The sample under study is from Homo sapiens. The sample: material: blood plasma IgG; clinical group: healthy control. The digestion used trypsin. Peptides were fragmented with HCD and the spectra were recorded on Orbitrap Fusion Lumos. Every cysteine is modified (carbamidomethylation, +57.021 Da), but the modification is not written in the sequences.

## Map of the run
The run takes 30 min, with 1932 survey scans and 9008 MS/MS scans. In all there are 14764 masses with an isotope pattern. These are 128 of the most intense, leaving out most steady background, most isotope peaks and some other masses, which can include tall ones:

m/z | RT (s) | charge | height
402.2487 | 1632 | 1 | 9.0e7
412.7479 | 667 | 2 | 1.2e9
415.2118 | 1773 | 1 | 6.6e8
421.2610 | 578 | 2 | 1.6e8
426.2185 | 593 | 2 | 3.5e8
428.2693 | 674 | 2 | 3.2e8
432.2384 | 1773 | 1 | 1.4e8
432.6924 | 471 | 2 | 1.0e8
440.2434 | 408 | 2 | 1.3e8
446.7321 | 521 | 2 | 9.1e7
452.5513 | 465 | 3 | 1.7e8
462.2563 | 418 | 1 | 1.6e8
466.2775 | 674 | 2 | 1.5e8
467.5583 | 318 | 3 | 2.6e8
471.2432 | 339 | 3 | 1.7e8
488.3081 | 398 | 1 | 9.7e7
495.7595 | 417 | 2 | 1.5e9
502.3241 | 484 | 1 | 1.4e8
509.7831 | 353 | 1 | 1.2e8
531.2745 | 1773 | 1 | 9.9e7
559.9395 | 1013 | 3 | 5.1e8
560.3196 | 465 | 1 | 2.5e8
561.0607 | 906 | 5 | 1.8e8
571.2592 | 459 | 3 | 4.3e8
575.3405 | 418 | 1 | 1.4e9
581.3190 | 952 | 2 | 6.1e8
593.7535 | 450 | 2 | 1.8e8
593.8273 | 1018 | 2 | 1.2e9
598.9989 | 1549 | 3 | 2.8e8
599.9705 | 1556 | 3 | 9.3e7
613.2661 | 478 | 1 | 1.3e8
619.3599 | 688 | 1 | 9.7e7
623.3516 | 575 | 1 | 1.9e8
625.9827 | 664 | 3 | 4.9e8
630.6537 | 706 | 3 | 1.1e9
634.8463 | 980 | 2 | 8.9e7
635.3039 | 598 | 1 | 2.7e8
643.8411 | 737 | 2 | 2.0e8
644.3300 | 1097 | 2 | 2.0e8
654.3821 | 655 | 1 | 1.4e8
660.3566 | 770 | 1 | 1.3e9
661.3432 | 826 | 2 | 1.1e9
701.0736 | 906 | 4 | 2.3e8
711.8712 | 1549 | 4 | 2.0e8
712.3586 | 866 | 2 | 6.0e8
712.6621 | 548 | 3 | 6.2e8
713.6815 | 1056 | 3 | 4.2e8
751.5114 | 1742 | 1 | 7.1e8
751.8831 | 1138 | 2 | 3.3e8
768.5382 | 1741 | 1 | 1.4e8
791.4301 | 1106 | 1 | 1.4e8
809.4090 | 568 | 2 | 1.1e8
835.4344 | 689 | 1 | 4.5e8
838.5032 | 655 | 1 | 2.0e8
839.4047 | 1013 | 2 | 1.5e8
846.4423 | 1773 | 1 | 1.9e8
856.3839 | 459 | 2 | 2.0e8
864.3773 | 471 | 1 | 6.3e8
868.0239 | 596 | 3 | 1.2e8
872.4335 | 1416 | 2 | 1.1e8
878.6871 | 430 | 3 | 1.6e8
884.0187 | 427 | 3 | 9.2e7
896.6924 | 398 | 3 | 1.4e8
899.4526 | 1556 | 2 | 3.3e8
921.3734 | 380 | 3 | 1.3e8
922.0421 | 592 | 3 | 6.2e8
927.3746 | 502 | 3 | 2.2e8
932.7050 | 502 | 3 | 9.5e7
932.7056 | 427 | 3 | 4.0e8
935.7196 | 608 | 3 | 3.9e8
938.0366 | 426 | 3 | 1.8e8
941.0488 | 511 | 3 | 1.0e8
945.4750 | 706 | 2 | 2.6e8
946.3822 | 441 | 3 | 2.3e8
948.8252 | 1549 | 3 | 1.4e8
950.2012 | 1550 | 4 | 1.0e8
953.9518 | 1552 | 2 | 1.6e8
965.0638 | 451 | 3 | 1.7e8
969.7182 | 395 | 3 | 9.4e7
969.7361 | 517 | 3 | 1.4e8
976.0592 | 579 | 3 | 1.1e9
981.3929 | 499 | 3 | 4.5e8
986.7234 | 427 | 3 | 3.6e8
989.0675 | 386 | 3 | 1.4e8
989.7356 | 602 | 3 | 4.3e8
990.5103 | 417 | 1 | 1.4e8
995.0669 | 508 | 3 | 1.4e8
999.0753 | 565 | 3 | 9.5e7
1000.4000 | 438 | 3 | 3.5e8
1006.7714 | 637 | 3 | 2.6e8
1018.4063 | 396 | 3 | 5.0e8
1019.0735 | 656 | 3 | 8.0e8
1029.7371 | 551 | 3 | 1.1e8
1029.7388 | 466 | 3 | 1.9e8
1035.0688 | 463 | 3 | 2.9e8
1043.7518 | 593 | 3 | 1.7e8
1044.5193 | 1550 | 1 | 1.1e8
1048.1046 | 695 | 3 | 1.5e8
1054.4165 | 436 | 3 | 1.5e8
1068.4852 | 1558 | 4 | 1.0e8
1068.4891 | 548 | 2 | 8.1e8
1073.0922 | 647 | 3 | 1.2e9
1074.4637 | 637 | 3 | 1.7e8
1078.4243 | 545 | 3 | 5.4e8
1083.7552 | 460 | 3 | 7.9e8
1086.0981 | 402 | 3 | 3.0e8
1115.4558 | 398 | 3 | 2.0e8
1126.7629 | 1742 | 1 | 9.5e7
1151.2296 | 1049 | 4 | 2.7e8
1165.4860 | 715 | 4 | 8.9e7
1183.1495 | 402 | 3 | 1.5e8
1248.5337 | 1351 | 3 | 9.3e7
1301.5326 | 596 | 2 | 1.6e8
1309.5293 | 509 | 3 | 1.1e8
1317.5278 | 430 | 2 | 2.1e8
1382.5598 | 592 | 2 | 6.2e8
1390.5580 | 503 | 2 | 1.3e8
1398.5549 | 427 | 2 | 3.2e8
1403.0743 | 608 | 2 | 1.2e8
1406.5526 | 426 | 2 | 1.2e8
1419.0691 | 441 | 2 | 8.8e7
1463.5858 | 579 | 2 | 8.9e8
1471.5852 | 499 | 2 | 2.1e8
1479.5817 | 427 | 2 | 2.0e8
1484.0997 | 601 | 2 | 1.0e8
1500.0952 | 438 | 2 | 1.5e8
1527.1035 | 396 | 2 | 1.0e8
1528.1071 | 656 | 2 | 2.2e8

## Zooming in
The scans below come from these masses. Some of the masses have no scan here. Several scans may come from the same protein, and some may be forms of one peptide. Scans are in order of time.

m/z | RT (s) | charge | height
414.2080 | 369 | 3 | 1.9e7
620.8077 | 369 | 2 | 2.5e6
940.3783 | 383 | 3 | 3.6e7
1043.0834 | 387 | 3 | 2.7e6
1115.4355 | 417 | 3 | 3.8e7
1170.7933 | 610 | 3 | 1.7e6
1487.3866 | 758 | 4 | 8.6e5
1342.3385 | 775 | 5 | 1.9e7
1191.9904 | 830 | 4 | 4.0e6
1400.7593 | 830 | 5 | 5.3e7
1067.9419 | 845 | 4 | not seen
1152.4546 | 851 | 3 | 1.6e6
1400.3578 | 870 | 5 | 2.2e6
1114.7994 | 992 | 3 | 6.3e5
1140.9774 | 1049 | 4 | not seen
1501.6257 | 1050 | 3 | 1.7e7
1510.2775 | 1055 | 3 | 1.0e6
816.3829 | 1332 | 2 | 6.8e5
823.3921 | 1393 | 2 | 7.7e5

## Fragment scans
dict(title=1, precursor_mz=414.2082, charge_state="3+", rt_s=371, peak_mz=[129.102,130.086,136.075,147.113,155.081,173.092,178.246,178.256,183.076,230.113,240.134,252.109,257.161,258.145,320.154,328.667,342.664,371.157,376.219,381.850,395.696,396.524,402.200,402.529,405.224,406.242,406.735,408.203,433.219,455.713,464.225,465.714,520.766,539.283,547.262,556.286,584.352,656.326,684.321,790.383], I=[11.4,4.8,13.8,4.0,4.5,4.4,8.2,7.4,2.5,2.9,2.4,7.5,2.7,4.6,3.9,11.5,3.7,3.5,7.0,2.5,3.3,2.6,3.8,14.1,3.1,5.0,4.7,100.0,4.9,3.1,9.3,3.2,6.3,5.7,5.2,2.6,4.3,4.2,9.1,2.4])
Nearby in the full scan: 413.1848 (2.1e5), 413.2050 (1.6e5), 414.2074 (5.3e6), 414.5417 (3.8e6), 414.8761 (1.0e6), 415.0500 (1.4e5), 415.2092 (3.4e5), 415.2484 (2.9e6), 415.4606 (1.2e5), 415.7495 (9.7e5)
Top candidate: EALHNHYTQK
Certainty: confident
Source protein: Immunoglobulin gamma-1 heavy chain (P0DOX5) (or a close relative)
Peak assignments: y1 (147.11), y3 (376.22), y4 (539.28), y6 (790.38), y6++ (395.70), y7++ (464.23), y8++ (520.77), y9++ (556.29), y1-H2O (129.10), y1-NH3 (130.09), y2-H2O (257.16), y2-NH3 (258.15), y7-NH3++ (455.71), b2-H2O (183.08), b4-H2O (433.22), b5-H2O (547.26), b6-H2O (684.32), b6-H2O++ (342.66), a2 (173.09), prec-H2O+++ (408.20), internal-TQ (230.11), internal-HN (252.11), immonium Y (136.08)

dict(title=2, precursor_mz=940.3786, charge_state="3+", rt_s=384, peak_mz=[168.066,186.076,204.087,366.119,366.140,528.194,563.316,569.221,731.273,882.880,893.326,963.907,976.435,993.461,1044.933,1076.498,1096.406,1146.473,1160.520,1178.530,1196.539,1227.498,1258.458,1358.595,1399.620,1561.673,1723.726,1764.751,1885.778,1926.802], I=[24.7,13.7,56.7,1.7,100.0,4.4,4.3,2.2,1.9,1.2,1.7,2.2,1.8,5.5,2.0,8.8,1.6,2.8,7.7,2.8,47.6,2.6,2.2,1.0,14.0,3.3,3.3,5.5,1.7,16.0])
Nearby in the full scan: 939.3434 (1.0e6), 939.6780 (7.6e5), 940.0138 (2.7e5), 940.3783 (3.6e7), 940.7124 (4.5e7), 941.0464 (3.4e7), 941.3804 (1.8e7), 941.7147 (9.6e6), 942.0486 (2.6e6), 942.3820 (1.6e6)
Top candidate: unknown

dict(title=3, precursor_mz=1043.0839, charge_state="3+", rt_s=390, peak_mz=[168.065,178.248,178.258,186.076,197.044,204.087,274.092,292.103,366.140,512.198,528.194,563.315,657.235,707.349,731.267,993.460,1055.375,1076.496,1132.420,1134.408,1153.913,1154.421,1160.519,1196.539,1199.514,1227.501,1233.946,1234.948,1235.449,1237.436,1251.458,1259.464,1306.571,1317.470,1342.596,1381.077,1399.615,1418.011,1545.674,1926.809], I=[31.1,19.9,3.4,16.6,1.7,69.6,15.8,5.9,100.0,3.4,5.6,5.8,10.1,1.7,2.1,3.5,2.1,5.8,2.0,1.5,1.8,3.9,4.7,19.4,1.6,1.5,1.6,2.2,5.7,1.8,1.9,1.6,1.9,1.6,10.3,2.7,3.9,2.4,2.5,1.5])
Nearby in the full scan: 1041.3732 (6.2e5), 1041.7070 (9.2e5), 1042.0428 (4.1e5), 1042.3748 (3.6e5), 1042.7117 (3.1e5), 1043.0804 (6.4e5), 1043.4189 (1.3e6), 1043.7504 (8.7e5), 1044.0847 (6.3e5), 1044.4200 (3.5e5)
Top candidate: no reliable match

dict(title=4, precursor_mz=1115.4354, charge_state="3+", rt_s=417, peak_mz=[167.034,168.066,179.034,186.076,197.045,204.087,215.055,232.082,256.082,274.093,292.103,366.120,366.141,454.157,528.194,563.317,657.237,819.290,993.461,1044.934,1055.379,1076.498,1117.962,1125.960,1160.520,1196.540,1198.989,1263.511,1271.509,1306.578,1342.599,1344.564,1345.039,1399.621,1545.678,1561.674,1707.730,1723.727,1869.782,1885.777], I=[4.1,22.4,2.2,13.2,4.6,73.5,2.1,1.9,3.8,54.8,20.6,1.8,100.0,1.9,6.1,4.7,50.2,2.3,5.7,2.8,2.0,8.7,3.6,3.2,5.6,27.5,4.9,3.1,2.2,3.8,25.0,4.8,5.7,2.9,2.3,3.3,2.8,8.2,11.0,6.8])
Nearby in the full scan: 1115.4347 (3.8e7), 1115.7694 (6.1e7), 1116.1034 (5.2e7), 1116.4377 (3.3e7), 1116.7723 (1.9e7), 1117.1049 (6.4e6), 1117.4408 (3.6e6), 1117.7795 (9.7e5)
Top candidate: unassigned

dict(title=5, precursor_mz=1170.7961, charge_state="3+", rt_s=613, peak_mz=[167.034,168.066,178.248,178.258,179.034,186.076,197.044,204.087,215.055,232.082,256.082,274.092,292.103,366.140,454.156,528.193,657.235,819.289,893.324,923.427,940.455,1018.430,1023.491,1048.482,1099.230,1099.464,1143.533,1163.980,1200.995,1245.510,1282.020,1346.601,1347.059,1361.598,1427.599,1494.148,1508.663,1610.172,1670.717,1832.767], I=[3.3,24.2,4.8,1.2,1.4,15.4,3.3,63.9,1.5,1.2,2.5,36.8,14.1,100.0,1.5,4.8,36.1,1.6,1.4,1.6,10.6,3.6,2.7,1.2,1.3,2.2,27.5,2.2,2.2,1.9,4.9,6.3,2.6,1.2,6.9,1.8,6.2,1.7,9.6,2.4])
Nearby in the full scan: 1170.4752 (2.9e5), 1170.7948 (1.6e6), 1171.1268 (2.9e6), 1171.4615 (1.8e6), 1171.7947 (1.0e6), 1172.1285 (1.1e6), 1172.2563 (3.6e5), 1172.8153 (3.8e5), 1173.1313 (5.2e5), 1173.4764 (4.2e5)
Top candidate: not identified

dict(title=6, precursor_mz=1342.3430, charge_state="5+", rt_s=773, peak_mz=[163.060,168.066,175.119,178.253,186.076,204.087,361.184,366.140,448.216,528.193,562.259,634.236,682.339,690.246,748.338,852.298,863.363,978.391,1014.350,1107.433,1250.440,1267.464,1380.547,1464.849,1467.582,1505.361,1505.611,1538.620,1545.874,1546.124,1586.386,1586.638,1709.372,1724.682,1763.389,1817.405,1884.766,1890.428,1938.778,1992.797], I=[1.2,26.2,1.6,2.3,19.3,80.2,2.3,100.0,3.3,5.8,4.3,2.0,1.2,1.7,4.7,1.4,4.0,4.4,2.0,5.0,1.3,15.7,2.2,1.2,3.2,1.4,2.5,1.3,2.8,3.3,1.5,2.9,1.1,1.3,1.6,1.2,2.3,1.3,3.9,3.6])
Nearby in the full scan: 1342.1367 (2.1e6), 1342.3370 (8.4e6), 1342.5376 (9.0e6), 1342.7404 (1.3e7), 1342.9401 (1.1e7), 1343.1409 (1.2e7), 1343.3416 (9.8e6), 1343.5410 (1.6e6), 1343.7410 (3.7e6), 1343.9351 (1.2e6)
Top candidate: unknown

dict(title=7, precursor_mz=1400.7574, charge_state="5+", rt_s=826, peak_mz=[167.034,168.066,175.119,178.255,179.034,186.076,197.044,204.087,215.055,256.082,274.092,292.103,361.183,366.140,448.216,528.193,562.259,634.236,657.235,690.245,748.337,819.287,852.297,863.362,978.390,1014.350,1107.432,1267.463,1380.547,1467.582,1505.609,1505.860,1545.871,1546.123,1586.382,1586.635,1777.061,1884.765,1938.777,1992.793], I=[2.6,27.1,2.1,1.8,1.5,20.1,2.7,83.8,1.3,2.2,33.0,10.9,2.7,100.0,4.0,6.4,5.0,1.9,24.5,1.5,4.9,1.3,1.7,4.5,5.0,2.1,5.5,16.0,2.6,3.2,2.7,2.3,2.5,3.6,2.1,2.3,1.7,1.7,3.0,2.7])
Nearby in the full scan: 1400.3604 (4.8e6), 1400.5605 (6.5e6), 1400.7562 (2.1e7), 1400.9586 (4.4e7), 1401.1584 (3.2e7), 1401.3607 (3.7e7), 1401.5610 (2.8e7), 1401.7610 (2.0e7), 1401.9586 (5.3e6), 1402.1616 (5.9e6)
Top candidate: unknown

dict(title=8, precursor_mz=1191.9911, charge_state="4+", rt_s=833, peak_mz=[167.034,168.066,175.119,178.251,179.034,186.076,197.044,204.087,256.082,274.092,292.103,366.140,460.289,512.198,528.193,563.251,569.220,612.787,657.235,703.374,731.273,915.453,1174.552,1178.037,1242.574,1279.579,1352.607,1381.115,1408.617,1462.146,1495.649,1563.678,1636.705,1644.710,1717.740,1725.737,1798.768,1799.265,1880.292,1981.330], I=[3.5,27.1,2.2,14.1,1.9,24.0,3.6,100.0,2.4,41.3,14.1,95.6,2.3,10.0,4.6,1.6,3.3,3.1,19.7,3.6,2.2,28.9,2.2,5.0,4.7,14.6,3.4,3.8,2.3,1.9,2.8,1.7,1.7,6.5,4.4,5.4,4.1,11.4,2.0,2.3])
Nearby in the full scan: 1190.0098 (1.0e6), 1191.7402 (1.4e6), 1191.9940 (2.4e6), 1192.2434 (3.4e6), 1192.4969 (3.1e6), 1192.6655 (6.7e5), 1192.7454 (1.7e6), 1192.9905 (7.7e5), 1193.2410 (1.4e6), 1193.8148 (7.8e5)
Top candidate: GLTFQQNASSM(+15.99)CVPDQDTAIR carrying about 2409 Da of N-glycan of unsettled composition, taking the precursor as the M+1 isotope peak
Certainty: fairly confident
Source protein: Immunoglobulin heavy constant mu (IGHM, P01871) (or a close relative)
Peak assignments: y1 (175.12), y4 (460.29), y6 (703.37), y8 (915.45), y10 (1174.55), y12 (1408.62), y13 (1495.65), HexNAc-2H2O (168.07), HexNAc-H2O (186.08), HexNAc (204.09), NeuAc-H2O (274.09), NeuAc (292.10), HexHexNAc (366.14), HexHexNAcFuc (512.20), Hex2HexNAc (528.19), HexHexNAcNeuAc (657.24), Y0++ (1178.04), Y1++ (1279.58), Y1+Fuc++ (1352.61), Y2++ (1381.12), Y3++ (1462.15)

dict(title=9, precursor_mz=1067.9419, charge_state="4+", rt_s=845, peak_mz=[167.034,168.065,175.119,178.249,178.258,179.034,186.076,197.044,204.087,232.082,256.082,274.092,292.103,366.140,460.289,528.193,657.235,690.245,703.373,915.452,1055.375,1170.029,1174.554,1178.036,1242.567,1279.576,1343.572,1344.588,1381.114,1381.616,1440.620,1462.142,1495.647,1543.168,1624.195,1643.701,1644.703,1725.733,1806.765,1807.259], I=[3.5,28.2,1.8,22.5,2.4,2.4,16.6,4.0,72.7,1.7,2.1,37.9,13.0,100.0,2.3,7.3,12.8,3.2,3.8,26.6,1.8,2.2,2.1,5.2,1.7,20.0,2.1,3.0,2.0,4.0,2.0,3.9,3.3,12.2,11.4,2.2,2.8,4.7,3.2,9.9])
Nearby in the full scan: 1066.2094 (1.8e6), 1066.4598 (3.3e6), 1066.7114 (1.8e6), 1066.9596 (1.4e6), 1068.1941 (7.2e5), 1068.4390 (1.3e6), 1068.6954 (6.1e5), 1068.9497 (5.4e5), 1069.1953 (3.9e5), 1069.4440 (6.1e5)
Top candidate: GLTFQQN(+1913.68)ASSM(+15.99)CVPDQDTAIR
Certainty: fairly confident
Source protein: Immunoglobulin heavy constant mu (IGHM, P01871) (or a close relative)
Peak assignments: y1 (175.12), y4 (460.29), y6 (703.37), y8 (915.45), y10 (1174.55), y13 (1495.65), b13 (1440.62), HexNAc-2H2O (168.07), HexNAc-H2O (186.08), HexNAc (204.09), NeuAc-H2O (274.09), NeuAc (292.10), HexHexNAc (366.14), Hex2HexNAc (528.19), HexHexNAcNeuAc (657.24), Y0++ (1178.04), Y1++ (1279.58), Y2++ (1381.11), Y3++ (1462.14), Y4++ (1543.17), Y5++ (1624.20), Y2++ isotope (1381.62)

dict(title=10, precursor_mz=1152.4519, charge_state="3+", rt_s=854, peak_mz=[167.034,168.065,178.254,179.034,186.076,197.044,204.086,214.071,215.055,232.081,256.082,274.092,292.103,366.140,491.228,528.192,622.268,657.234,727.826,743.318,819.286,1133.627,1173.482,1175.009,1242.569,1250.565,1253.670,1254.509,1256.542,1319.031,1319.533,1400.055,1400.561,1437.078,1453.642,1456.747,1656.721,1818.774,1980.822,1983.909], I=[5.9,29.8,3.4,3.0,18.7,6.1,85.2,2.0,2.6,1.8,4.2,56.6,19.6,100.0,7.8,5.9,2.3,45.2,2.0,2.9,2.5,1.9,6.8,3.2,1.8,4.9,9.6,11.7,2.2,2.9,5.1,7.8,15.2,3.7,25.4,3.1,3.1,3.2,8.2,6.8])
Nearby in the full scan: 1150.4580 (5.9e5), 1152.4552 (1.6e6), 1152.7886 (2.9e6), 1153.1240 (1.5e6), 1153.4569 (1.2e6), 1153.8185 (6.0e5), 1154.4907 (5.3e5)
Top candidate: LGN(+2204.77)WSAMPSCK
Certainty: fairly confident
Source protein: Beta-2-glycoprotein 1 (APOH, P02749)
Peak assignments: y4 (491.23), y5 (622.27), b7-NH3 (743.32), HexNAc-2H2O (168.07), HexNAc-H2O (186.08), HexNAc (204.09), NeuAc-H2O (274.09), NeuAc (292.10), HexHexNAc (366.14), Hex2HexNAc (528.19), HexHexNAcNeuAc (657.23), Y0 (1250.57), Y1 (1453.64), Y2 (1656.72), Y3 (1818.77), Y4 (1980.82)

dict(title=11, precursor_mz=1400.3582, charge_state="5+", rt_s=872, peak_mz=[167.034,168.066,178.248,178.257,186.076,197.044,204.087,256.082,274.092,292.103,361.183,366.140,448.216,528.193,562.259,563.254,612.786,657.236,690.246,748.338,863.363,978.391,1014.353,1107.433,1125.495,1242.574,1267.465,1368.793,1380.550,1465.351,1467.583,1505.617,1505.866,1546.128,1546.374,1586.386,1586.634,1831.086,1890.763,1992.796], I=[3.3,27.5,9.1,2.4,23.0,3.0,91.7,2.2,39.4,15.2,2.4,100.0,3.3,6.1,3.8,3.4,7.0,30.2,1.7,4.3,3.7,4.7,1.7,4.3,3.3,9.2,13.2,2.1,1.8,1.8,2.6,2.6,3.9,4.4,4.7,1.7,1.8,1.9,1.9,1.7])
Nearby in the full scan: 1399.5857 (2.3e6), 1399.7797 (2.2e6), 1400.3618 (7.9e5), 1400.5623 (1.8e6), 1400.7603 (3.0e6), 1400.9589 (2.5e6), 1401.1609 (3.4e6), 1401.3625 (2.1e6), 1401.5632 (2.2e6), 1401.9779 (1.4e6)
Top candidate: no reliable match

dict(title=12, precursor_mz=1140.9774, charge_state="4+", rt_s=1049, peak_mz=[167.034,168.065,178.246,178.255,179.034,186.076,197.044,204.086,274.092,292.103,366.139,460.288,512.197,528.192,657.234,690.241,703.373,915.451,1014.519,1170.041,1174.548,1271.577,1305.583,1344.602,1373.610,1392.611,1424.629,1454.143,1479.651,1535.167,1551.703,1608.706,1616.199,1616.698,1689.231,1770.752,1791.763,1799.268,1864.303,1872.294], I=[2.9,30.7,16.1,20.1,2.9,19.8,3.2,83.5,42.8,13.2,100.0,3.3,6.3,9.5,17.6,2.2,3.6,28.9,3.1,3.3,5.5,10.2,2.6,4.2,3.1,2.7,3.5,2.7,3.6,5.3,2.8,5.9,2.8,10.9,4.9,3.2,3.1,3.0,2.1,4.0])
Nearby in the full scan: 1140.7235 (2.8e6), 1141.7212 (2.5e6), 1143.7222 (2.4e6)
Top candidate: GLTFQQN(+2221.79)ASSMCVPDQDTAIR
Certainty: fairly confident
Source protein: Immunoglobulin heavy constant mu (IGHM, P01871) (or a close relative)
Peak assignments: y4 (460.29), y6 (703.37), y8 (915.45), y9 (1014.52), y10 (1174.55), y11 (1305.58), y12 (1392.61), y13 (1479.65), b13 (1424.63), HexNAc-2H2O (168.07), HexNAc-H2O (186.08), HexNAc (204.09), NeuAc-H2O (274.09), NeuAc (292.10), HexHexNAc (366.14), HexHexNAcFuc (512.20), Hex2HexNAc (528.19), HexHexNAcNeuAc (657.23), Y0++ (1170.04), Y1++ (1271.58), Y1+Fuc++ (1344.60), Y3++ (1454.14), Y4++ (1535.17), Y5++ (1616.20)

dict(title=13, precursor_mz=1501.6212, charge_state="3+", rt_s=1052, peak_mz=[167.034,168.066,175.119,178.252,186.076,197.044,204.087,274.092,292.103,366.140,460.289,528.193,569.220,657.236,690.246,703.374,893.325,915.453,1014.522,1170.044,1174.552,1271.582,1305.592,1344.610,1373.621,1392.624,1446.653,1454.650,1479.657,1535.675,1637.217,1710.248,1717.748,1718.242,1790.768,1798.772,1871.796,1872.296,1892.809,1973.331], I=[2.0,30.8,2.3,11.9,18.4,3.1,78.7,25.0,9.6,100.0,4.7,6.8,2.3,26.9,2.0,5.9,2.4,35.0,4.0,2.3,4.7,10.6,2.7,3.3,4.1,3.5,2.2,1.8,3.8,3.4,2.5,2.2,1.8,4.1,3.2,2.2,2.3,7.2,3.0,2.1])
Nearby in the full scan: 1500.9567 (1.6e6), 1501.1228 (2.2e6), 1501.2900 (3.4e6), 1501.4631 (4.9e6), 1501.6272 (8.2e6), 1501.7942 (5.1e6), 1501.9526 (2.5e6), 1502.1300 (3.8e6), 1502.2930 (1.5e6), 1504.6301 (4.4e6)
Top candidate: GLTFQQNASSMCVPDQDTAIR, glycosylated (about 2164 Da of glycan, composition uncertain)
Certainty: fairly confident
Source protein: Immunoglobulin heavy constant mu (IGHM, P01871) (or a close relative)
Peak assignments: y1 (175.12), y4 (460.29), y6 (703.37), y8 (915.45), y9 (1014.52), y10 (1174.55), y11 (1305.59), y12 (1392.62), y13 (1479.66), HexNAc-2H2O (168.07), HexNAc-H2O (186.08), HexNAc (204.09), NeuAc-H2O (274.09), NeuAc (292.10), HexHexNAc (366.14), Hex2HexNAc (528.19), HexHexNAcNeuAc (657.24), Y0++ (1170.04), Y1++ (1271.58)

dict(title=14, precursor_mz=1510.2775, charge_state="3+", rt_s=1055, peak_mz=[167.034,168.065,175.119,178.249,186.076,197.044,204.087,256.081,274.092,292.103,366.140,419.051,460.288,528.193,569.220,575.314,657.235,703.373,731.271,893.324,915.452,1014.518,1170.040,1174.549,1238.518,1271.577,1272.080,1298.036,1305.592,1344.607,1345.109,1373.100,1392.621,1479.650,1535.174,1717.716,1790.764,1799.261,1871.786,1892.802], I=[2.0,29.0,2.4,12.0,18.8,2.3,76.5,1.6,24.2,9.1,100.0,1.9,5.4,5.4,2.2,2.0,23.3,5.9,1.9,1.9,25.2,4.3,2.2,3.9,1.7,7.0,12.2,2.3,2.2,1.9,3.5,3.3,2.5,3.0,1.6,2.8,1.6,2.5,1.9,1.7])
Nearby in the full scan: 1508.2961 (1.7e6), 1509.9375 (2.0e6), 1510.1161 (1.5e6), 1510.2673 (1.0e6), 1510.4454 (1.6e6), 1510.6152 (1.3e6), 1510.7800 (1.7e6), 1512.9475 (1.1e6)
Top candidate: GLTFQQNASSMCVPDQDTAIR plus an N-glycan near 2189 Da; its composition is open, taking the precursor as the M+1 isotope peak
Certainty: fairly confident
Source protein: Immunoglobulin heavy constant mu (IGHM, P01871) (or a close relative)
Peak assignments: y1 (175.12), y4 (460.29), y5 (575.31), y6 (703.37), y8 (915.45), y9 (1014.52), y10 (1174.55), y11 (1305.59), y12 (1392.62), y13 (1479.65), HexNAc-2H2O (168.07), HexNAc-H2O (186.08), HexNAc (204.09), HexHexNAc (366.14), Hex2HexNAc (528.19), Y0++ (1170.04), Y1++ (1271.58), Y4++ (1535.17), Y1++ isotope (1272.08)

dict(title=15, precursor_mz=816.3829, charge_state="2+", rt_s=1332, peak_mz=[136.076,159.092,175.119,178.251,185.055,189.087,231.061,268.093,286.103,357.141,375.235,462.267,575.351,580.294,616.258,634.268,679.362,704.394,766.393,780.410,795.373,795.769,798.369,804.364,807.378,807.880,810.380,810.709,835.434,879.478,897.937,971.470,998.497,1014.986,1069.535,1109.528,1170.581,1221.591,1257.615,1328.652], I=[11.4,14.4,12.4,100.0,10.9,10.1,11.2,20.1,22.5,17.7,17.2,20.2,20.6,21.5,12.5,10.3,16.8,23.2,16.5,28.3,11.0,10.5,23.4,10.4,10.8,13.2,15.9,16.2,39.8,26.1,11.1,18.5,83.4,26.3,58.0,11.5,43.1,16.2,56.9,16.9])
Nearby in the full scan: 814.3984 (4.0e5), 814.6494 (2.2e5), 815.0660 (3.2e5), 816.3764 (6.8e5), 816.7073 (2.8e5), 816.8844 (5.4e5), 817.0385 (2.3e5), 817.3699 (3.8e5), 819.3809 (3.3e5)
Top candidate: DTSASTAYMELSSLR
Certainty: confident
Source protein: Immunoglobulin heavy variable 1-3 (IGHV1-3, A0A0C4DH29)
Peak assignments: y1 (175.12), y3 (375.24), y4 (462.27), y5 (575.35), y6 (704.39), y7 (835.43), y8 (998.50), y9 (1069.54), y10 (1170.58), y11 (1257.62), y12 (1328.65), b7 (634.27), b3-H2O (286.10), b4-H2O (357.14), b7-H2O (616.26), a2 (189.09), prec-H2O++ (807.38), immonium Y (136.08), prec-H2O++ isotope (807.88)

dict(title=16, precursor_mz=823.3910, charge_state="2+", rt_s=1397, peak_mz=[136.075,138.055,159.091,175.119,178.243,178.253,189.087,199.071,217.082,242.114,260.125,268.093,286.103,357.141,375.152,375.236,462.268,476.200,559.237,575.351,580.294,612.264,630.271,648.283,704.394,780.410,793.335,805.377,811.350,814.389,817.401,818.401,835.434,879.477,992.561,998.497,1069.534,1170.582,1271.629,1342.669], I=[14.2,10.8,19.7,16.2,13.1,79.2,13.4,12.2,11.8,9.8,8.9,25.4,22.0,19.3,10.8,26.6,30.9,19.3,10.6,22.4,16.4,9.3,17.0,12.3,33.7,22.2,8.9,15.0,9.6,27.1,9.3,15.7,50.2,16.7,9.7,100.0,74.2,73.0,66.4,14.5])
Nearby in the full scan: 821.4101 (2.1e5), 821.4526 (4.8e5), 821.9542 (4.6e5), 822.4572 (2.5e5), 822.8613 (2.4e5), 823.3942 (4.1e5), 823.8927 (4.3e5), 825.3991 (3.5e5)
Top candidate: not identified

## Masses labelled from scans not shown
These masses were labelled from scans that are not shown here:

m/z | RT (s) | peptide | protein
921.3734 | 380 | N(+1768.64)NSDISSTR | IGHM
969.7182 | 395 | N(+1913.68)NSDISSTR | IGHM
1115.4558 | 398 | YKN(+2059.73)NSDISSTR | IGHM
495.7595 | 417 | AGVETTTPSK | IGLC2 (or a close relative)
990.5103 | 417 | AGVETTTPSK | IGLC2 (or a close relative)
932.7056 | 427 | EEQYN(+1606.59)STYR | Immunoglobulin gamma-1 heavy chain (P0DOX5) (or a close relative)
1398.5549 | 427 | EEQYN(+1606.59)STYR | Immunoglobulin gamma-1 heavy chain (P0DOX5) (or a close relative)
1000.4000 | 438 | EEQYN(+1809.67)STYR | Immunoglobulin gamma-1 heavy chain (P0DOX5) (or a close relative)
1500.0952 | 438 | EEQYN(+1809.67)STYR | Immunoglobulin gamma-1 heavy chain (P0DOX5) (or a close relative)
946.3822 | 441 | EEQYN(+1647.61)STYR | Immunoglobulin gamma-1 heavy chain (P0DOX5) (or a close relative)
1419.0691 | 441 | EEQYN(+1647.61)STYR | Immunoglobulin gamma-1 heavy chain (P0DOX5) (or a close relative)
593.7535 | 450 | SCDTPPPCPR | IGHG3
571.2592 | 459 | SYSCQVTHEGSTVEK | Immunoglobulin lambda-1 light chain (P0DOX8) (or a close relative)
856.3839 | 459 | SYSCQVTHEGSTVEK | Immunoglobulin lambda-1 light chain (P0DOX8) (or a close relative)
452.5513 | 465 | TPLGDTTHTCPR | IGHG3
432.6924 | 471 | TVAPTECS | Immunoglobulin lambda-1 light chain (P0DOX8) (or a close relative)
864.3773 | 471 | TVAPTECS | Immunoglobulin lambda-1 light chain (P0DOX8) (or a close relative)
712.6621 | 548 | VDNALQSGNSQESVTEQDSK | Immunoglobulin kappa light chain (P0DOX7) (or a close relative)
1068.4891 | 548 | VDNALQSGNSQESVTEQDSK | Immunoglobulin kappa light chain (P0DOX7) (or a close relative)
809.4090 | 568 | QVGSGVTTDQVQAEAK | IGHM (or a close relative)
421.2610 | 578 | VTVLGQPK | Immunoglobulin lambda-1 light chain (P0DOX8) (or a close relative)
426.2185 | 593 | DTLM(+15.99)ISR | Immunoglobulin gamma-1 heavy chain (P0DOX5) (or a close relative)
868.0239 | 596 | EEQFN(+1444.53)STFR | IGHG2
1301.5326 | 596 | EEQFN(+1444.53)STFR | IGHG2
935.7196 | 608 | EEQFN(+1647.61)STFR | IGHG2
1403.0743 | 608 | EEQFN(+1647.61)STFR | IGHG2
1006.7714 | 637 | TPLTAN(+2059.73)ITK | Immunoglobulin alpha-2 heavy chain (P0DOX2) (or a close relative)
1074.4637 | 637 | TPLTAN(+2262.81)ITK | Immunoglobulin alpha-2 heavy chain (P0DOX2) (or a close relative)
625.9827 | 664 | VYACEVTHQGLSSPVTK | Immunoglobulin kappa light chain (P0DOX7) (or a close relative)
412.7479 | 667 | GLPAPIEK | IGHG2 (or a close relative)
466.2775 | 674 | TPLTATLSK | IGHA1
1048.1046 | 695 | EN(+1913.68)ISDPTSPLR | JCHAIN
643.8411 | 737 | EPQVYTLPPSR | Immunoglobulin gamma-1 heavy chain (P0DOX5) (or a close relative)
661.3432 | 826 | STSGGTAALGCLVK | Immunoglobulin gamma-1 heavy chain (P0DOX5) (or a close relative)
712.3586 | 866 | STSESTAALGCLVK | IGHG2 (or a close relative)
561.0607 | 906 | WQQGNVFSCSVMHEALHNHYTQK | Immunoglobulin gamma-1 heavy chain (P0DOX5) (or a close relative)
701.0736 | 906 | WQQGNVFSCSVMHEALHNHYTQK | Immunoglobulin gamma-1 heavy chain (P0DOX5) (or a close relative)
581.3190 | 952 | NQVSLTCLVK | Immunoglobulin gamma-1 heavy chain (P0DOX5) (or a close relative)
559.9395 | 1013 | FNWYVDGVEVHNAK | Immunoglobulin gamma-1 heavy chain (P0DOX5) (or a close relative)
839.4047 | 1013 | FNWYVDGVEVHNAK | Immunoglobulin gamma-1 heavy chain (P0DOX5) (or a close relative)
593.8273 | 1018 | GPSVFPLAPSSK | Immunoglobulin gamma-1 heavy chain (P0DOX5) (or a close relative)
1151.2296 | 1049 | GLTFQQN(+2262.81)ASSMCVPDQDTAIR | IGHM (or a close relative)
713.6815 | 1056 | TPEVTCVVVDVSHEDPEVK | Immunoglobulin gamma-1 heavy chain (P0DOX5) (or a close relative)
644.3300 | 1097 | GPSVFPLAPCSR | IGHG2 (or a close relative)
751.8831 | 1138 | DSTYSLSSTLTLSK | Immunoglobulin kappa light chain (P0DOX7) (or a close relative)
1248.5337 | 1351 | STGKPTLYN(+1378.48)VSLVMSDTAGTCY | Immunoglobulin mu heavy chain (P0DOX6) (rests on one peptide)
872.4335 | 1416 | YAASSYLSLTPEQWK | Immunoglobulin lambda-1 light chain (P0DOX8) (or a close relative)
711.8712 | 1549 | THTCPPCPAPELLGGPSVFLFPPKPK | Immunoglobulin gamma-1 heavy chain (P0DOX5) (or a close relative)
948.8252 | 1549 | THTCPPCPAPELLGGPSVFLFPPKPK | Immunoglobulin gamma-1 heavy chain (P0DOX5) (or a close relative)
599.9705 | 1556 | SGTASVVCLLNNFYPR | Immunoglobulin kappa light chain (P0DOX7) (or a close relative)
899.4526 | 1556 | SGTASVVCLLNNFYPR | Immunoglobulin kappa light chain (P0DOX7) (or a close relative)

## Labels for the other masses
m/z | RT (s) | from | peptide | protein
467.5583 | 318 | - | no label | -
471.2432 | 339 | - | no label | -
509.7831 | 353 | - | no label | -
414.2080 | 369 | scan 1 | EALHNHYTQK | Immunoglobulin gamma-1 heavy chain (P0DOX5) (or a close relative)
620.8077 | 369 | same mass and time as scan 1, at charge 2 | EALHNHYTQK | Immunoglobulin gamma-1 heavy chain (P0DOX5) (or a close relative)
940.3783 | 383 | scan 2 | no label | -
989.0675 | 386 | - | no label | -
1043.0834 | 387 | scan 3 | no label | -
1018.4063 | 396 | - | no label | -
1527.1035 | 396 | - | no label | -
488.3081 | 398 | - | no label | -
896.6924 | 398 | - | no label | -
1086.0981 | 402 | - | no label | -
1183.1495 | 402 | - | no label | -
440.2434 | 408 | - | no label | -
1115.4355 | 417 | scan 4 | no label | -
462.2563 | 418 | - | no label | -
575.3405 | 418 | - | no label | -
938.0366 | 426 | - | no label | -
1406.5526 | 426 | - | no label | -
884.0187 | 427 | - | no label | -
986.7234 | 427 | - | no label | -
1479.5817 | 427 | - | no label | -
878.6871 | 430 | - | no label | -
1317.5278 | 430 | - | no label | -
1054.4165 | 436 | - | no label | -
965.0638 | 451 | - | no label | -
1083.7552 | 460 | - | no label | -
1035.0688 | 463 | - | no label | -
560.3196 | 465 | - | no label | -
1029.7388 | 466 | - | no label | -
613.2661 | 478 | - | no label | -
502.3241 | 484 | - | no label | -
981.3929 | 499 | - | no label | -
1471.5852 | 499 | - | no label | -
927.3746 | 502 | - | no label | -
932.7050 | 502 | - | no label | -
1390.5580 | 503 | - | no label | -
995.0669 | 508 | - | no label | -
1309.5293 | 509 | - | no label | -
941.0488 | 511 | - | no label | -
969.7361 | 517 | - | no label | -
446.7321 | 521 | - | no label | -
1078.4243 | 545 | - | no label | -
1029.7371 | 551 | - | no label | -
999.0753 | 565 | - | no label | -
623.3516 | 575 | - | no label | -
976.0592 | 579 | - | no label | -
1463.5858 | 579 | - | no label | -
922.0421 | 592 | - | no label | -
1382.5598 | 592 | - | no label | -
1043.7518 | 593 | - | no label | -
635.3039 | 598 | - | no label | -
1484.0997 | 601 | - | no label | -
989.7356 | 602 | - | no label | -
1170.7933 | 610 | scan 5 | no label | -
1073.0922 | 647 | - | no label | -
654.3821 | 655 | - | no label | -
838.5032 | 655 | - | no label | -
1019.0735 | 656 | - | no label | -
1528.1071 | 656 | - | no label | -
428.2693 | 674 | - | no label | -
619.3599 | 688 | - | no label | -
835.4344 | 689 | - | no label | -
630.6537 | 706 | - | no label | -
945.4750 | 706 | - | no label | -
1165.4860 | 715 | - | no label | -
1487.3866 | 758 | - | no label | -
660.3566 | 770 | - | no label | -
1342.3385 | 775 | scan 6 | no label | -
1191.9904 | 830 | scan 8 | GLTFQQNASSM(+15.99)CVPDQDTAIR carrying about 2409 Da of N-glycan of unsettled composition, taking the precursor as the M+1 isotope peak | IGHM (or a close relative)
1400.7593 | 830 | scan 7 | no label | -
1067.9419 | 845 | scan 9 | GLTFQQN(+1913.68)ASSM(+15.99)CVPDQDTAIR | IGHM (or a close relative)
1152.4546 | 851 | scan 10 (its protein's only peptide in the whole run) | LGN(+2204.77)WSAMPSCK | APOH (rests on one peptide)
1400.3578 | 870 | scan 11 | no label | -
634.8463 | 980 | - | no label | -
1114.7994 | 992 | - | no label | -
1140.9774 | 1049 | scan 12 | GLTFQQN(+2221.79)ASSMCVPDQDTAIR | IGHM (or a close relative)
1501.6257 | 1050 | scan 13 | GLTFQQNASSMCVPDQDTAIR, glycosylated (about 2164 Da of glycan, composition uncertain) | IGHM (or a close relative)
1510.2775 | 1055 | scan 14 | GLTFQQNASSMCVPDQDTAIR, glycosylated (about 2189 Da of glycan, composition uncertain), taking the precursor as the M+1 isotope peak | IGHM (or a close relative)
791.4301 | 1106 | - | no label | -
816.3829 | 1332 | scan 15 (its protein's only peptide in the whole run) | DTSASTAYMELSSLR | IGHV1-3 (rests on one peptide)
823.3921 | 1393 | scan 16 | no label | -
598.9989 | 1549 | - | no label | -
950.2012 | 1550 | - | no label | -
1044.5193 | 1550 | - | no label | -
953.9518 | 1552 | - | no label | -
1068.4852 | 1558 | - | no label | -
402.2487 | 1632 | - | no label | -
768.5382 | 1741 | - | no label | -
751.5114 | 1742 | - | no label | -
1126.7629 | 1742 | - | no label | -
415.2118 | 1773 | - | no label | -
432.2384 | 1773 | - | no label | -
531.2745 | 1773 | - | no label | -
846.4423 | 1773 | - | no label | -